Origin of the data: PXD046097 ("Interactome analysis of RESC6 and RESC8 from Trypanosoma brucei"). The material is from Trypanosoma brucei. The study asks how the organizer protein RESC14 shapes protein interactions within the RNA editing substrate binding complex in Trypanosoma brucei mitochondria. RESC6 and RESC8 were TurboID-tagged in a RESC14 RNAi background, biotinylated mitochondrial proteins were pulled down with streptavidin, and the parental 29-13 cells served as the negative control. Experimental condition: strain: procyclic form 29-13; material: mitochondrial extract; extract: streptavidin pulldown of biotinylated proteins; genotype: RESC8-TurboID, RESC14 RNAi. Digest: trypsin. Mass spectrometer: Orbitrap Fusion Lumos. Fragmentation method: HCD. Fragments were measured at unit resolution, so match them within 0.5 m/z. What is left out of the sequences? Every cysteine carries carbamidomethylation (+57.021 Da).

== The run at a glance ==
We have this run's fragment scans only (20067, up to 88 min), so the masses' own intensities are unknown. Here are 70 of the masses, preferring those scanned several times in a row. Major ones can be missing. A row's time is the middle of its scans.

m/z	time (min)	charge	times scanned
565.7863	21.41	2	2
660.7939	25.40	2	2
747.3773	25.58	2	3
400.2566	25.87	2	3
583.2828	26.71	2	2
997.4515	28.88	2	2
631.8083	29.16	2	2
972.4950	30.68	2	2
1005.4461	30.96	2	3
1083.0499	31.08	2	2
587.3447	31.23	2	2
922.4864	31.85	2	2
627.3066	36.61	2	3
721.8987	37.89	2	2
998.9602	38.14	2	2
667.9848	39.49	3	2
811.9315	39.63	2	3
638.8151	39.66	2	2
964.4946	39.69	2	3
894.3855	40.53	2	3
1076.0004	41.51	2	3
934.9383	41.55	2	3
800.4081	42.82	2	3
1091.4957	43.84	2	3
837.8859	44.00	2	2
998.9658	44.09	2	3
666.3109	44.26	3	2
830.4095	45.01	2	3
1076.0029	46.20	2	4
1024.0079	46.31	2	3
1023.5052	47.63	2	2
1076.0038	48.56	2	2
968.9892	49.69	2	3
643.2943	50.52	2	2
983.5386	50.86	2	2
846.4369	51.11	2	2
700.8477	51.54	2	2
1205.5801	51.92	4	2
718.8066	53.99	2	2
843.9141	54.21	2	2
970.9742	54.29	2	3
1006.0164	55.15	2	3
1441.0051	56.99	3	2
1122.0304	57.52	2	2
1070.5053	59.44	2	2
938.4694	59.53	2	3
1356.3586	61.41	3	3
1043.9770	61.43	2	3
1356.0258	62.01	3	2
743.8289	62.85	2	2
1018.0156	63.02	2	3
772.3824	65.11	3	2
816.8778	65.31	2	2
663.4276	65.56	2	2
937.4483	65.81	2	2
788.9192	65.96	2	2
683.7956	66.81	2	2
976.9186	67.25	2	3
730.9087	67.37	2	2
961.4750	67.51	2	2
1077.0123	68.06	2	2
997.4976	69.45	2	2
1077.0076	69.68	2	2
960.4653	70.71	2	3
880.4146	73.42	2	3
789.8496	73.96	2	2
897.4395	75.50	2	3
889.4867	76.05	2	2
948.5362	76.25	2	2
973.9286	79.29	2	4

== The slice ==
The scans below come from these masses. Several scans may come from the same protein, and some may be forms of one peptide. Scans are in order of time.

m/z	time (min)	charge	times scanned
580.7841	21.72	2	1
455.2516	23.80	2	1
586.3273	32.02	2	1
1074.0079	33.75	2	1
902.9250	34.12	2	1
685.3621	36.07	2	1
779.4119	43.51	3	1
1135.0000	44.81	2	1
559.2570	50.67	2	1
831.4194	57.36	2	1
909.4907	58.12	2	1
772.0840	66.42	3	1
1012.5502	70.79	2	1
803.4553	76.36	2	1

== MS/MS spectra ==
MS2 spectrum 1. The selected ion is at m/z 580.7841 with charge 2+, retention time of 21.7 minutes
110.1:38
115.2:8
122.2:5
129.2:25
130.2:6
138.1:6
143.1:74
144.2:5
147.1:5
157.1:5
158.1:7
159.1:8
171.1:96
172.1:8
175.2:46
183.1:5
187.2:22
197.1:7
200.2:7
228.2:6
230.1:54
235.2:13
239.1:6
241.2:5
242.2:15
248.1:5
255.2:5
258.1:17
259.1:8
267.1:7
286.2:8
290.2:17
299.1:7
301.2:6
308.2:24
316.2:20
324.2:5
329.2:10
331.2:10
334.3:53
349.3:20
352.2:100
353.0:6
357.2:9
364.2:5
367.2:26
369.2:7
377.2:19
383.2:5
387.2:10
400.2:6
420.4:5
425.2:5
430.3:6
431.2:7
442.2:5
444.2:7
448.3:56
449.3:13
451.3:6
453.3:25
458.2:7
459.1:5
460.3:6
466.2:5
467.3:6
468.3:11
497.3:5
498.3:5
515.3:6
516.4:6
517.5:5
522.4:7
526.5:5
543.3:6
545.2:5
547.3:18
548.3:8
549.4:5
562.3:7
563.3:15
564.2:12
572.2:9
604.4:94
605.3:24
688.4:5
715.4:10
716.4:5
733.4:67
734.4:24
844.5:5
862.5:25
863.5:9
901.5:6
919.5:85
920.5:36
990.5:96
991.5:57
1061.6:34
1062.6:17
Matched peaks: 175.2 is y1+, 290.2 is y2+, 377.2 is y3+, 448.3 is y4+, 547.3 is y5+, 604.4 is y6+, 733.4 is y7+, 367.2 is y7++, 862.5 is y8+, 919.5 is y9+, 990.5 is y10+, 1061.6 is y11+, 171.1 is b2+, 242.2 is b3+, 430.3 is y4-H2O+, 431.2 is y4-NH3+, 715.4 is y7-H2O+, 844.5 is y8-H2O+, 901.5 is y9-H2O+, 143.1 is a2+, 400.2 is a5+, 449.3 is y4+ M+1, 548.3 is y5+ M+1, 605.3 is y6+ M+1, 734.4 is y7+ M+1, 863.5 is y8+ M+1, 920.5 is y9+ M+1, 991.5 is y10+ M+1, 1062.6 is y11+ M+1
Hits:
1) VAAGEEGVASDR (99%)

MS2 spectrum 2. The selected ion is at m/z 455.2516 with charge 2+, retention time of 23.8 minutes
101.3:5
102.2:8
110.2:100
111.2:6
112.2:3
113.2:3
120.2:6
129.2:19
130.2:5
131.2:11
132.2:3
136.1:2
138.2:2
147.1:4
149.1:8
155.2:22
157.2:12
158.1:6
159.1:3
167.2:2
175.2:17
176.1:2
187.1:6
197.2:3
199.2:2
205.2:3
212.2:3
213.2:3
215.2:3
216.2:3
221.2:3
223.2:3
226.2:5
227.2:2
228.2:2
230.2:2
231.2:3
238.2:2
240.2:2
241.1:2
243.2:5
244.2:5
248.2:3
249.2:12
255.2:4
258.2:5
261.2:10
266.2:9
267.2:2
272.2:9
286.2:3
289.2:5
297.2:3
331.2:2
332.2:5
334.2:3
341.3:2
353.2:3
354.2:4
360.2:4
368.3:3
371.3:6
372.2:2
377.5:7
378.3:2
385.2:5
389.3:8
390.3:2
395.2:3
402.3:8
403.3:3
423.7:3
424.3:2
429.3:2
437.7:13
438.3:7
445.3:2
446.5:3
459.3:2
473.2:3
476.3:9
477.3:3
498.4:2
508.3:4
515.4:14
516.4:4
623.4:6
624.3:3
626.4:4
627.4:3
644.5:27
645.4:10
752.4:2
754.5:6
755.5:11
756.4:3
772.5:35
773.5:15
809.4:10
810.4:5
Matched peaks: 175.2 is y1+, 289.2 is y2+, 402.3 is y3+, 515.4 is y4+, 644.5 is y5+, 772.5 is y6+, 266.2 is b2+, 395.2 is b3+, 508.3 is b4+, 157.2 is y1-H2O+, 272.2 is y2-NH3+, 385.2 is y3-NH3+, 498.4 is y4-NH3+, 626.4 is y5-H2O+, 755.5 is y6-NH3+, 248.2 is b2-H2O+, 249.2 is b2-NH3+, 238.2 is a2+, 516.4 is y4+ M+1, 645.4 is y5+ M+1, 756.4 is y6-NH3+ M+1, 773.5 is y6+ M+1
Hits:
1) HQELLNR (99%)

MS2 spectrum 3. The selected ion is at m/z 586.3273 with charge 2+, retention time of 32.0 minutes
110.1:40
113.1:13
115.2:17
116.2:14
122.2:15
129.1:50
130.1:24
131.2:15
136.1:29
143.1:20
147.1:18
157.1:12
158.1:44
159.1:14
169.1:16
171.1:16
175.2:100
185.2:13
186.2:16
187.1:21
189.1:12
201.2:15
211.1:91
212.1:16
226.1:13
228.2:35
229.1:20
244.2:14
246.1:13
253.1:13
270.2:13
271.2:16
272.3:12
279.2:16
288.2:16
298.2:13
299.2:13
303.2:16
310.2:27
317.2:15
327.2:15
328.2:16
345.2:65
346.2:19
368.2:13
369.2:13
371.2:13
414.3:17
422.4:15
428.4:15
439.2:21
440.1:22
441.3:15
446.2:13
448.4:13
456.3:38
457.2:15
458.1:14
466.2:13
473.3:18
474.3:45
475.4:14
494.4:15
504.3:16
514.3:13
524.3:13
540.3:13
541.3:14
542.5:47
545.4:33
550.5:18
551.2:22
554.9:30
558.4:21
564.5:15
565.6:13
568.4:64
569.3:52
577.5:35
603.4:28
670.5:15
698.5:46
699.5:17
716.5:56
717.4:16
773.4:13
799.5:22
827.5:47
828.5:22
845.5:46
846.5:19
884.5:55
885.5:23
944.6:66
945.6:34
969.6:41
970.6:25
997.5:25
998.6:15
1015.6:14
Matched peaks: 175.2 is y1+, 288.2 is y2+, 345.2 is y3+, 474.3 is y4+, 603.4 is y5+, 716.5 is y6+, 845.5 is y7+, 944.6 is y8+, 228.2 is b2+, 327.2 is b3+, 456.3 is b4+, 698.5 is b6+, 827.5 is b7+, 884.5 is b8+, 997.5 is b9+, 157.1 is y1-H2O+, 271.2 is y2-NH3+, 328.2 is y3-NH3+, 211.1 is b2-NH3+, 310.2 is b3-NH3+, 439.2 is b4-NH3+, 577.5 is prec-H2O++, 457.2 is b4+ M+1, 475.4 is y4+ M+1, 699.5 is b6+ M+1, 717.4 is y6+ M+1, 846.5 is y7+ M+1, 885.5 is b8+ M+1, 945.6 is y8+ M+1, 998.6 is b9+ M+1
Hits:
1) ARVEIEEGLR (99%)

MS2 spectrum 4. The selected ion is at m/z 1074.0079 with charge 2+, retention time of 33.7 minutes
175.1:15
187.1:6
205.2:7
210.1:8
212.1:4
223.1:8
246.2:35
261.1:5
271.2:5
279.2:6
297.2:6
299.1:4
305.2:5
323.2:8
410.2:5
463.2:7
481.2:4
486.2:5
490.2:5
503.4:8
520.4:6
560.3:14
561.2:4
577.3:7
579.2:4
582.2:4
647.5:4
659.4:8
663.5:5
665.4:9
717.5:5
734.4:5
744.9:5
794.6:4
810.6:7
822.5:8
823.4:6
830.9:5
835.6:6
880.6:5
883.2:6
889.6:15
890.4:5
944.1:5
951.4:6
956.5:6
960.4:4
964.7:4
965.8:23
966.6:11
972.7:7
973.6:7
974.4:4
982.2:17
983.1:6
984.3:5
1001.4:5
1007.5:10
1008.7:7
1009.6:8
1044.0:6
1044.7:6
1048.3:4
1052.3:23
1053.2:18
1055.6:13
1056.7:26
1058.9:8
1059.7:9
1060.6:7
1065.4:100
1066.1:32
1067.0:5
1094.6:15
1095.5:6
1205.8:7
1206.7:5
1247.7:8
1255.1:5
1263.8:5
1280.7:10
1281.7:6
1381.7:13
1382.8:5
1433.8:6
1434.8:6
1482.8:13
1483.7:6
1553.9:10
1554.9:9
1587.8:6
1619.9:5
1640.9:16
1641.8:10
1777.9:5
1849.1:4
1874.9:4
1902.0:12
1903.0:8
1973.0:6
Matched peaks: no ion series assigned
Hits: unassigned

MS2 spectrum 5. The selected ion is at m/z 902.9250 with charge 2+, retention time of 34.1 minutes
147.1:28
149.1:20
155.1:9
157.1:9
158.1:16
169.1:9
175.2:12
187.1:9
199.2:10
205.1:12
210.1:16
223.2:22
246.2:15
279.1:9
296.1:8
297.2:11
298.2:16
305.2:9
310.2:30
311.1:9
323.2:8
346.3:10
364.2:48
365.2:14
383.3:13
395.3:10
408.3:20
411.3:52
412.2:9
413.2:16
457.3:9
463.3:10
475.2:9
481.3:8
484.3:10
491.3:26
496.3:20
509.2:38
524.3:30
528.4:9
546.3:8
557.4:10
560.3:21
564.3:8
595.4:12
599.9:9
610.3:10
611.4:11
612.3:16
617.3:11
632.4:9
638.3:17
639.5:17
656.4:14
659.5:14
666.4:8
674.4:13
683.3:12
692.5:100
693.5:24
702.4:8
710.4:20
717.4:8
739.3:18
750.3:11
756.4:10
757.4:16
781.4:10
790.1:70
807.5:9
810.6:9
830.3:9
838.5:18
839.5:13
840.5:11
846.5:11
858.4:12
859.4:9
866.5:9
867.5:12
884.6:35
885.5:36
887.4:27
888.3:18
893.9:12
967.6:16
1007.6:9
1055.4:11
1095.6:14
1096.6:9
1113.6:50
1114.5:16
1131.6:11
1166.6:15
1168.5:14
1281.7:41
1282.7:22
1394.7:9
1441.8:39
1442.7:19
Matched peaks: 147.1 is y1+, 310.2 is y2+, 411.3 is y3+, 595.4 is y5+, 692.5 is y6+, 807.5 is y7+, 967.6 is y8+, 1095.6 is y9+, 1166.6 is y10+, 1281.7 is y11+, 1441.8 is y12+, 790.1 is y13++, 846.5 is y14++, 364.2 is b3+, 710.4 is b6+, 838.5 is b7+, 1113.6 is b9+, 1394.7 is b12+, 346.3 is b3-H2O+, 199.2 is a2+, 496.3 is a4+, 611.4 is a5+, 524.3 is y4+ or b4+, 893.9 is prec-H2O++, 365.2 is b3+ M+1, 412.2 is y3+ M+1, 693.5 is y6+ M+1, 1096.6 is y9+ M+1, 1114.5 is b9+ M+1, 1282.7 is y11+ M+1, 1442.7 is y12+ M+1
Hits:
1) ILHCDAQCDPALTYK (99%)

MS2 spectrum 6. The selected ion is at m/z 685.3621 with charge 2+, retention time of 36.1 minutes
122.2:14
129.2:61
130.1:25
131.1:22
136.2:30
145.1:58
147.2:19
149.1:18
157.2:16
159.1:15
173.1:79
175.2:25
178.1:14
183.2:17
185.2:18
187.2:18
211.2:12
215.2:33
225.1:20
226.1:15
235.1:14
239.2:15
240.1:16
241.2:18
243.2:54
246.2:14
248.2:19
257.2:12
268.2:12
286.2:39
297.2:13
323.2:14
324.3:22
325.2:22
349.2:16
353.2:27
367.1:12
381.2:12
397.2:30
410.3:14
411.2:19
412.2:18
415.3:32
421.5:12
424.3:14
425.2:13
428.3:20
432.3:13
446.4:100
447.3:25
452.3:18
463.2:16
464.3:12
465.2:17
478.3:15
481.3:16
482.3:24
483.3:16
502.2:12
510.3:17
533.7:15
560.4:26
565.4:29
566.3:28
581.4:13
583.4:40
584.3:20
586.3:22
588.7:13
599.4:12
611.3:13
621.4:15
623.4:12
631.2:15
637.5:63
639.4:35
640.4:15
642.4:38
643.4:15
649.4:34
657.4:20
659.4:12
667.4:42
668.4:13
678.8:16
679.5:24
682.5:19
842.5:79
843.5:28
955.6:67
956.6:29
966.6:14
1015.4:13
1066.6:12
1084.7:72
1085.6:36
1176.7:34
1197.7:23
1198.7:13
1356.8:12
Matched peaks: 147.2 is y1+, 248.2 is y2+, 349.2 is y3+, 446.4 is y4+, 583.4 is y5+, 682.5 is y6+, 842.5 is y7+, 955.6 is y8+, 478.3 is y8++, 1084.7 is y9+, 1197.7 is y10+, 599.4 is y10++, 173.1 is b2+, 286.2 is b3+, 415.3 is b4+, 129.2 is y1-H2O+, 428.3 is y4-H2O+, 565.4 is y5-H2O+, 1066.6 is y9-H2O+, 268.2 is b3-H2O+, 397.2 is b4-H2O+, 510.3 is b5-H2O+, 145.1 is a2+, 447.3 is y4+ M+1, 584.3 is y5+ M+1, 843.5 is y7+ M+1, 956.6 is y8+ M+1, 1085.6 is y9+ M+1, 1198.7 is y10+ M+1
Hits:
1) TAIEICVHPTTK (99%)

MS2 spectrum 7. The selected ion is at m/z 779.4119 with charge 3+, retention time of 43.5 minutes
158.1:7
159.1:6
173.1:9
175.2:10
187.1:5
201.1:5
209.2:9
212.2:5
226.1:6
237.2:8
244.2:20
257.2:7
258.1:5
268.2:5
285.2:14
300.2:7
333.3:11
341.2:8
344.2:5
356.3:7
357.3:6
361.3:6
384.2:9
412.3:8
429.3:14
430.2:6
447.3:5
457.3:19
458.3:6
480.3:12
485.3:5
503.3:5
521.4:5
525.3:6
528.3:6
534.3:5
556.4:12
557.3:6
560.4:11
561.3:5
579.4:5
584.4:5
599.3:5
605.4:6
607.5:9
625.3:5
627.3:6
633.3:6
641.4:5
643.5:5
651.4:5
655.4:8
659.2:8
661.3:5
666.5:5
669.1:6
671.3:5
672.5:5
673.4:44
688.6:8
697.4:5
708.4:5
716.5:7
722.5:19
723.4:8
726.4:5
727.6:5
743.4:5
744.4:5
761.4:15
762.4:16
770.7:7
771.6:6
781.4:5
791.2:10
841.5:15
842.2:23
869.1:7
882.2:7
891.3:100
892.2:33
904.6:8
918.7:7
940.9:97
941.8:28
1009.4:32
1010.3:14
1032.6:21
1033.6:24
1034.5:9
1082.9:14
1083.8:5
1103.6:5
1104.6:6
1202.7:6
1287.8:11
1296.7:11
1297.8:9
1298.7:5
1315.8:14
Matched peaks: 175.2 is y1+, 361.3 is y3+, 625.3 is y5+, 722.5 is y6+, 412.3 is y7++, 1296.7 is y12+, 791.2 is y14++, 841.5 is y15++, 891.3 is y16++, 940.9 is y17++, 1009.4 is y18++, 673.4 is y18+++, 1082.9 is y19++, 173.1 is b2+, 457.3 is b4+, 556.4 is b5+, 655.4 is b6+, 244.2 is y2-H2O+, 607.5 is y5-H2O+, 560.4 is b10-H2O++, 429.3 is a4+, 458.3 is b4+ M+1, 557.3 is b5+ M+1, 723.4 is y6+ M+1, 1297.8 is y12+ M+1
Hits:
1) TAFHVVTQRPGFATTPYTVSR (99%)

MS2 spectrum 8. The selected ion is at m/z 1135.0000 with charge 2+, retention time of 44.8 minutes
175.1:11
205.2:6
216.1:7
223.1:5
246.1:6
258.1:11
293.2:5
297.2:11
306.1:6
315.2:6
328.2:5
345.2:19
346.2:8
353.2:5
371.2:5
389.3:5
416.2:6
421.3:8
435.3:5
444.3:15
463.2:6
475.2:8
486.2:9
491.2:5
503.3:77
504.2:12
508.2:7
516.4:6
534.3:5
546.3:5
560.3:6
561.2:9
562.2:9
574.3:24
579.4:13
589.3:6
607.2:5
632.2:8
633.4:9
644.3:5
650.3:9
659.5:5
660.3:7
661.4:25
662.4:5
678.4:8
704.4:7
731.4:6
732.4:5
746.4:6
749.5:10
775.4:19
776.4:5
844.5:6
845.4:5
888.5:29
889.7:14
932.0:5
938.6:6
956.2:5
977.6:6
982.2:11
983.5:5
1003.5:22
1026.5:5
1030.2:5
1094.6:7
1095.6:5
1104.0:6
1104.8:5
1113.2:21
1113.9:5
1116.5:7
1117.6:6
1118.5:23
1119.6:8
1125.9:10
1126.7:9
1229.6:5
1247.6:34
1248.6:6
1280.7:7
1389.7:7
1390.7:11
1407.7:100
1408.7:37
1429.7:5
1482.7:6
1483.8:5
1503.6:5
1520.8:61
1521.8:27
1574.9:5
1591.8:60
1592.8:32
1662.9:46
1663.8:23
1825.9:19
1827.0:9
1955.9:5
Matched peaks: 175.1 is y1+, 246.1 is y2+, 503.3 is y4+, 574.3 is y5+, 775.4 is y7+, 888.5 is y8+, 1003.5 is y9+, 1118.5 is y10+, 1247.6 is y11+, 1407.7 is y12+, 704.4 is y12++, 1520.8 is y13+, 1591.8 is y14+, 1662.9 is y15+, 1825.9 is y16+, 315.2 is b3+, 444.3 is b4+, 678.4 is b6+, 749.5 is b7+, 389.3 is y3-NH3+, 486.2 is y4-NH3+, 644.3 is y6-NH3+, 1229.6 is y11-H2O+, 1389.7 is y12-H2O+, 1503.6 is y13-NH3+, 297.2 is b3-H2O+, 589.3 is b5-H2O+, 660.3 is b6-H2O+, 731.4 is b7-H2O+, 844.5 is b8-H2O+, 579.4 is a5+, 650.3 is a6+, 661.4 is y6+ or b6-NH3+, 1125.9 is prec-H2O++, 504.2 is y4+ M+1, 776.4 is y7+ M+1, 1119.6 is y10+ M+1, 1408.7 is y12+ M+1, 1521.8 is y13+ M+1, 1592.8 is y14+ M+1, 1663.8 is y15+ M+1, 1827.0 is y16+ M+1
Hits:
1) VSQEYAALCEDDLNSAPCAR (99%)

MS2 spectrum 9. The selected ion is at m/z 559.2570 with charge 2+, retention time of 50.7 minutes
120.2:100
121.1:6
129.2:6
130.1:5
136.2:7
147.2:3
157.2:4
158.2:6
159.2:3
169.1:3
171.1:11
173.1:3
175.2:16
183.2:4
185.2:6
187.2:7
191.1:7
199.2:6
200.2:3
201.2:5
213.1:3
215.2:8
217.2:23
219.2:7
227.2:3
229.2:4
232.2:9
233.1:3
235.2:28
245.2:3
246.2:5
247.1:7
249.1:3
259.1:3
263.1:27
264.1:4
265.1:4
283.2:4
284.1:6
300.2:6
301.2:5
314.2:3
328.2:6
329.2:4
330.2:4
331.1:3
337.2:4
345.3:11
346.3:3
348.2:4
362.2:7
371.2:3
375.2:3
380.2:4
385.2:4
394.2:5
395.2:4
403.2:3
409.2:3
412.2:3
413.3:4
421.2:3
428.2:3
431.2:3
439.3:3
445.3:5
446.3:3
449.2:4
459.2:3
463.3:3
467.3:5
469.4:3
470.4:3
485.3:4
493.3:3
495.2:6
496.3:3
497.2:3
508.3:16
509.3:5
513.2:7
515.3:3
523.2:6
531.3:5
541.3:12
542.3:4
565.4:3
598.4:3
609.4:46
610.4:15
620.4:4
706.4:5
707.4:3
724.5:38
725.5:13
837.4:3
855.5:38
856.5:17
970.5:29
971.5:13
Matched peaks: 175.2 is y1+, 232.2 is y2+, 345.3 is y3+, 508.3 is y4+, 609.4 is y5+, 724.5 is y6+, 855.5 is y7+, 970.5 is y8+, 263.1 is b2+, 394.2 is b3+, 157.2 is y1-H2O+, 158.2 is y1-NH3+, 215.2 is y2-NH3+, 706.4 is y6-H2O+, 837.4 is y7-H2O+, 245.2 is b2-H2O+, 235.2 is a2+, 136.2 is imm. Y, 610.4 is y5+ M+1, 725.5 is y6+ M+1, 856.5 is y7+ M+1, 971.5 is y8+ M+1
Hits:
1) FDMDTYLGR (99%)

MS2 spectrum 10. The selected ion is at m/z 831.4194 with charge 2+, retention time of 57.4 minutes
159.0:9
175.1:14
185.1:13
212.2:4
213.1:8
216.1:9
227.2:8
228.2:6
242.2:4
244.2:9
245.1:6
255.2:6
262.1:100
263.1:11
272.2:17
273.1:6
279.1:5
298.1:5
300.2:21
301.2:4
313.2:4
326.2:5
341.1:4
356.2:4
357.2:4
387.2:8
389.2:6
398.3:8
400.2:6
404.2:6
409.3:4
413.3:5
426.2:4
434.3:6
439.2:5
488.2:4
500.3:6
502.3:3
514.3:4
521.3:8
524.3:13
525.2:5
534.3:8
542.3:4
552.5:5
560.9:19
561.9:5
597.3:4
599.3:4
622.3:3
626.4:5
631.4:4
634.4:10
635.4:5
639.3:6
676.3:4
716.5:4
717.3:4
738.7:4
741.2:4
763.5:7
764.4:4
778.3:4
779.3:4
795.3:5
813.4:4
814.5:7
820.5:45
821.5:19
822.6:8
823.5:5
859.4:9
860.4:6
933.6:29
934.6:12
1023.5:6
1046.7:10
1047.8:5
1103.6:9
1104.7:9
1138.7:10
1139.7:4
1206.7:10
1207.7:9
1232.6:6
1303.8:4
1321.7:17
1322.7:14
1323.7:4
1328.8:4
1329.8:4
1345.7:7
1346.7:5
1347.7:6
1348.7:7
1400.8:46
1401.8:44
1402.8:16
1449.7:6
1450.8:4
Matched peaks: 175.1 is y1+, 262.1 is y2+, 639.3 is y5+, 795.3 is y6+, 398.3 is y6++, 300.2 is b2+, 413.3 is b3+, 542.3 is b4+, 1138.7 is b9+, 1400.8 is b11+, 244.2 is y2-H2O+, 622.3 is y5-NH3+, 1103.6 is y9-NH3+, 1232.6 is y10-NH3+, 1345.7 is y11-NH3+, 272.2 is a2+, 514.3 is a4+, 524.3 is y4+ or b4-H2O+, 560.9 is y9++ or b9-H2O++, 1139.7 is b9+ M+1, 1346.7 is y11-NH3+ M+1, 1401.8 is b11+ M+1
Hits:
1) WLIEPLDRDFDSR (99%)

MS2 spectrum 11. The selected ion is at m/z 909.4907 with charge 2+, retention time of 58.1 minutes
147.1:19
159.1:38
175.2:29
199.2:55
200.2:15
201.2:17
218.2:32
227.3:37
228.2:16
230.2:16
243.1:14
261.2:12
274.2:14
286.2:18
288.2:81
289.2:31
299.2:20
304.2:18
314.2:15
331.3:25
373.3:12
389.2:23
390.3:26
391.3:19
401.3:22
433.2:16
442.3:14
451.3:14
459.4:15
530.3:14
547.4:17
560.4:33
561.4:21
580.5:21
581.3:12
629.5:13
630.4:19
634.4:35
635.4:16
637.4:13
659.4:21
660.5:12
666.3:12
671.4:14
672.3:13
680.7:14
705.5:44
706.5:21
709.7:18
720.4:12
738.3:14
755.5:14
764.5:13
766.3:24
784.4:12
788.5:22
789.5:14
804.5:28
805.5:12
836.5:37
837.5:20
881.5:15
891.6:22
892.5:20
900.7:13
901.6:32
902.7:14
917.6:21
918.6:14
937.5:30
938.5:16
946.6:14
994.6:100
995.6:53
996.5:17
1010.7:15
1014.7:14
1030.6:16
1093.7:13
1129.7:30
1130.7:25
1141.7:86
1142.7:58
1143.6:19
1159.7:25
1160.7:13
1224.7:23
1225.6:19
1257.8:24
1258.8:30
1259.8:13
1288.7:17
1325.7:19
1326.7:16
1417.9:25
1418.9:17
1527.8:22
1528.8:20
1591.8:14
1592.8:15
Matched peaks: 147.1 is y1+, 218.2 is y2+, 331.3 is y3+, 459.4 is y4+, 560.4 is y5+, 659.4 is y6+, 788.5 is y7+, 901.6 is y8+, 1014.7 is y9+, 1129.7 is y10+, 1257.8 is y11+, 629.5 is y11++, 1417.9 is y12+, 709.7 is y12++, 159.1 is b2+, 288.2 is b3+, 401.3 is b4+, 561.4 is b5+, 804.5 is b7+, 917.6 is b8+, 1030.6 is b9+, 1159.7 is b10+, 1258.8 is b11+, 836.5 is b15++, 201.2 is y2-NH3+, 671.4 is b6-H2O+, 1141.7 is b10-H2O+, 373.3 is a4+, 442.3 is y4-NH3+ or y8-H2O++, 900.7 is prec-H2O++, 789.5 is y7+ M+1, 805.5 is b7+ M+1, 902.7 is y8+ M+1, 918.6 is b8+ M+1, 1130.7 is y10+ M+1, 1142.7 is b10-H2O+ M+1, 1160.7 is b10+ M+1, 1259.8 is b11+ M+1, 1418.9 is y12+ M+1
Hits:
1) SAELCKDILEVTQIAK (99%)

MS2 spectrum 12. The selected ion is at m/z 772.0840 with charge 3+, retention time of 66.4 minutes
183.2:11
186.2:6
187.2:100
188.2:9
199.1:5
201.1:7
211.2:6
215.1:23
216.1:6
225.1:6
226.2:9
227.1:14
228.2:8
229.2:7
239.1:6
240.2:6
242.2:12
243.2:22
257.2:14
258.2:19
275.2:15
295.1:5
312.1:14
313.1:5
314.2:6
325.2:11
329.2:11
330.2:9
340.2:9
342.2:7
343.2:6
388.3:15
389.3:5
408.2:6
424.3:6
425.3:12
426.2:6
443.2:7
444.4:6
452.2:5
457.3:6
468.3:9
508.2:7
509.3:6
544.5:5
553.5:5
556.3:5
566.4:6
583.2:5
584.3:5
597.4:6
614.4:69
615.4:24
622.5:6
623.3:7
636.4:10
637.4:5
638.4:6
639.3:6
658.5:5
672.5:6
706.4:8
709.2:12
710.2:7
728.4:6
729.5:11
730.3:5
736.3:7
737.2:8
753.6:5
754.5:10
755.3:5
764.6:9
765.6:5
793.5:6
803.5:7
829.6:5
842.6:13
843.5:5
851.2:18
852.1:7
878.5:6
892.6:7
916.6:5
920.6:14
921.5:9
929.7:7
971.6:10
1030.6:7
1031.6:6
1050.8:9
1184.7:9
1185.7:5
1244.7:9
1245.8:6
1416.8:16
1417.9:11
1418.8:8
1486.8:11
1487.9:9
Matched peaks: no ion series assigned
Hits: unassigned

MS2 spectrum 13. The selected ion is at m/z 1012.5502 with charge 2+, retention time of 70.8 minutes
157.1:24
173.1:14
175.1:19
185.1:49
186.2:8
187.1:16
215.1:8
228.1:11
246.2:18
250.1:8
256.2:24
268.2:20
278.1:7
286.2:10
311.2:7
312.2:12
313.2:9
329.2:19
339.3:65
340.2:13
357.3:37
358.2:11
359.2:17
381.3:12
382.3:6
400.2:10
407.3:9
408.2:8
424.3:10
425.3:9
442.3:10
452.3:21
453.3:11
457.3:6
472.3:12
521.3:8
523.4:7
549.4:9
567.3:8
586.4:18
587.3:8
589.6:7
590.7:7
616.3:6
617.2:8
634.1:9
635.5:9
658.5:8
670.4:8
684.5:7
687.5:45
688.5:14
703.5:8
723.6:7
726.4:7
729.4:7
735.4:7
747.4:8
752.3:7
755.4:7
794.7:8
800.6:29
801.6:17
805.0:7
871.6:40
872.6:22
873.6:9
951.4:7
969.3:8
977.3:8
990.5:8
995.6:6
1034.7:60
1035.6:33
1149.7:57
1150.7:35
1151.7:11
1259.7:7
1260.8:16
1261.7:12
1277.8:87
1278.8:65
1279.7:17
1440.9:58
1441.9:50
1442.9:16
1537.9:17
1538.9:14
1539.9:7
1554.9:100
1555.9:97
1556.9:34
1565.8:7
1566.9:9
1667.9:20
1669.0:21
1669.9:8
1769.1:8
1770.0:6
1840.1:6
Matched peaks: 175.1 is y1+, 246.2 is y2+, 359.2 is y3+, 472.3 is y4+, 586.4 is y5+, 687.5 is y6+, 800.6 is y7+, 871.6 is y8+, 1034.7 is y9+, 1149.7 is y10+, 1277.8 is y11+, 1440.9 is y12+, 1554.9 is y13+, 1667.9 is y14+, 1769.1 is y15+, 1840.1 is y16+, 977.3 is y17++, 185.1 is b2+, 256.2 is b3+, 357.3 is b4+, 747.4 is b7+, 990.5 is b9+, 670.4 is y6-NH3+, 1259.7 is y11-H2O+, 1260.8 is y11-NH3+, 1537.9 is y13-NH3+, 339.3 is b4-H2O+, 452.3 is b5-H2O+, 729.4 is b7-H2O+, 329.2 is a4+, 442.3 is a5+, 157.1 is a2+ or y1-H2O+, 228.1 is y2-H2O+ or a3+, 358.2 is b4+ M+1, 587.3 is y5+ M+1, 688.5 is y6+ M+1, 801.6 is y7+ M+1, 872.6 is y8+ M+1, 1035.6 is y9+ M+1, 1150.7 is y10+ M+1, 1261.7 is y11-NH3+ M+1, 1278.8 is y11+ M+1, 1441.9 is y12+ M+1, 1538.9 is y13-NH3+ M+1, 1555.9 is y13+ M+1, 1669.0 is y14+ M+1, 1770.0 is y15+ M+1
Hits:
1) ALATINYQDYALTNLLAR (99%)

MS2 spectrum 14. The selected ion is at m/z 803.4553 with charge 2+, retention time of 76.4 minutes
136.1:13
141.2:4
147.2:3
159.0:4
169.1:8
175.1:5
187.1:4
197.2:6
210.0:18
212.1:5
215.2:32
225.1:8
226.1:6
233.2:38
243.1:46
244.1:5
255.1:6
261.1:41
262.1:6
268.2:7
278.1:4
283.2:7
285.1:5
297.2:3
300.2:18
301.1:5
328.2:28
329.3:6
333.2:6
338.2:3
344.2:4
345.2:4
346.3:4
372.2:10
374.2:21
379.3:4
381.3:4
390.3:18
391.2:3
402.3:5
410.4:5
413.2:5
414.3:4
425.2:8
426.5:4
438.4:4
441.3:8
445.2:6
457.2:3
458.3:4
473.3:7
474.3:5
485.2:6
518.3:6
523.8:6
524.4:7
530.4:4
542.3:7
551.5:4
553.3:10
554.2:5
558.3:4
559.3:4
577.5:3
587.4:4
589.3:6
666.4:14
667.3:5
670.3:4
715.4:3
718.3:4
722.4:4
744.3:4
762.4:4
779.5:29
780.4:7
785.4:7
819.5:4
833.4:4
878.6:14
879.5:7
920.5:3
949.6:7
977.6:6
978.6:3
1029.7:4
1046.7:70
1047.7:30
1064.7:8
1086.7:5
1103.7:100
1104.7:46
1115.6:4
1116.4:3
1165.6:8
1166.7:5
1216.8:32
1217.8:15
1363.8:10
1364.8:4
Matched peaks: 175.1 is y1+, 338.2 is y2+, 425.2 is y3+, 553.3 is y4+, 666.4 is y5+, 779.5 is y6+, 878.6 is y7+, 949.6 is y8+, 1046.7 is y9+, 1103.7 is y10+, 1216.8 is y11+, 1363.8 is y12+, 243.1 is b2+, 390.3 is b3+, 1029.7 is y9-NH3+, 1086.7 is y10-NH3+, 225.1 is b2-H2O+, 372.2 is b3-H2O+, 215.2 is a2+, 136.1 is imm. Y, 391.2 is b3+ M+1, 667.3 is y5+ M+1, 780.4 is y6+ M+1, 879.5 is y7+ M+1, 1047.7 is y9+ M+1, 1104.7 is y10+ M+1, 1217.8 is y11+ M+1, 1364.8 is y12+ M+1
Hits:
1) ELFLGPAVLLQSYR (99%)

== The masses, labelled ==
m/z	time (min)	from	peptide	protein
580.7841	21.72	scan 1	VAAGEEGVASDR	Tricarboxylate carrier, putative (Q38FB0)
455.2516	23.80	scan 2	HQELLNR	Tricarboxylate carrier, putative (Q38FB0)
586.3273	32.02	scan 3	ARVEIEEGLR	Paraflagellar rod component (Q38A81)
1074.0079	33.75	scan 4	unassigned	-
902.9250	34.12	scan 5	ILHCDAQCDPALTYK	Tb03.5L5.360
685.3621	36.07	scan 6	TAIEICVHPTTK	Tricarboxylate carrier, putative (Q38FB0)
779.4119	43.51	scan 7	TAFHVVTQRPGFATTPYTVSR	Succinate dehydrogenase, putative (Q38EW9)
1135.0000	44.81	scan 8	VSQEYAALCEDDLNSAPCAR	Paraflagellar rod component (Q38A81)
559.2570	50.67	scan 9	FDMDTYLGR	Tricarboxylate carrier, putative (Q38FB0)
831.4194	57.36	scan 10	WLIEPLDRDFDSR	Succinate dehydrogenase, putative (Q38EW9)
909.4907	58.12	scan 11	SAELCKDILEVTQIAK	Paraflagellar rod component (Q38A81)
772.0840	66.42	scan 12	unassigned	-
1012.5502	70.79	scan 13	ALATINYQDYALTNLLAR	RNA-editing substrate-binding complex 8 protein HEAT repeats domain-containing protein (Q389W5)
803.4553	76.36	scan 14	ELFLGPAVLLQSYR	Succinate dehydrogenase, putative (Q38EW9)

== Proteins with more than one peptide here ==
- Scans 1, 2, 6 and 9: 4 peptides of Tricarboxylate carrier, putative (Tb09.160.2910, Q38FB0). These scans cover residues 14-22, 45-63 and 70-81 of its 327 residues.
- Scans 3, 8 and 11: 3 peptides of Paraflagellar rod component (Tb10.6k15.1510, Q38A81). These scans cover residues 111-130 and 472-497 of its 710 residues.
- Scans 7, 10 and 14: 3 peptides of Succinate dehydrogenase, putative (Tb09.160.4380, Q38EW9). These scans cover residues 43-63 and 102-128 of its 188 residues.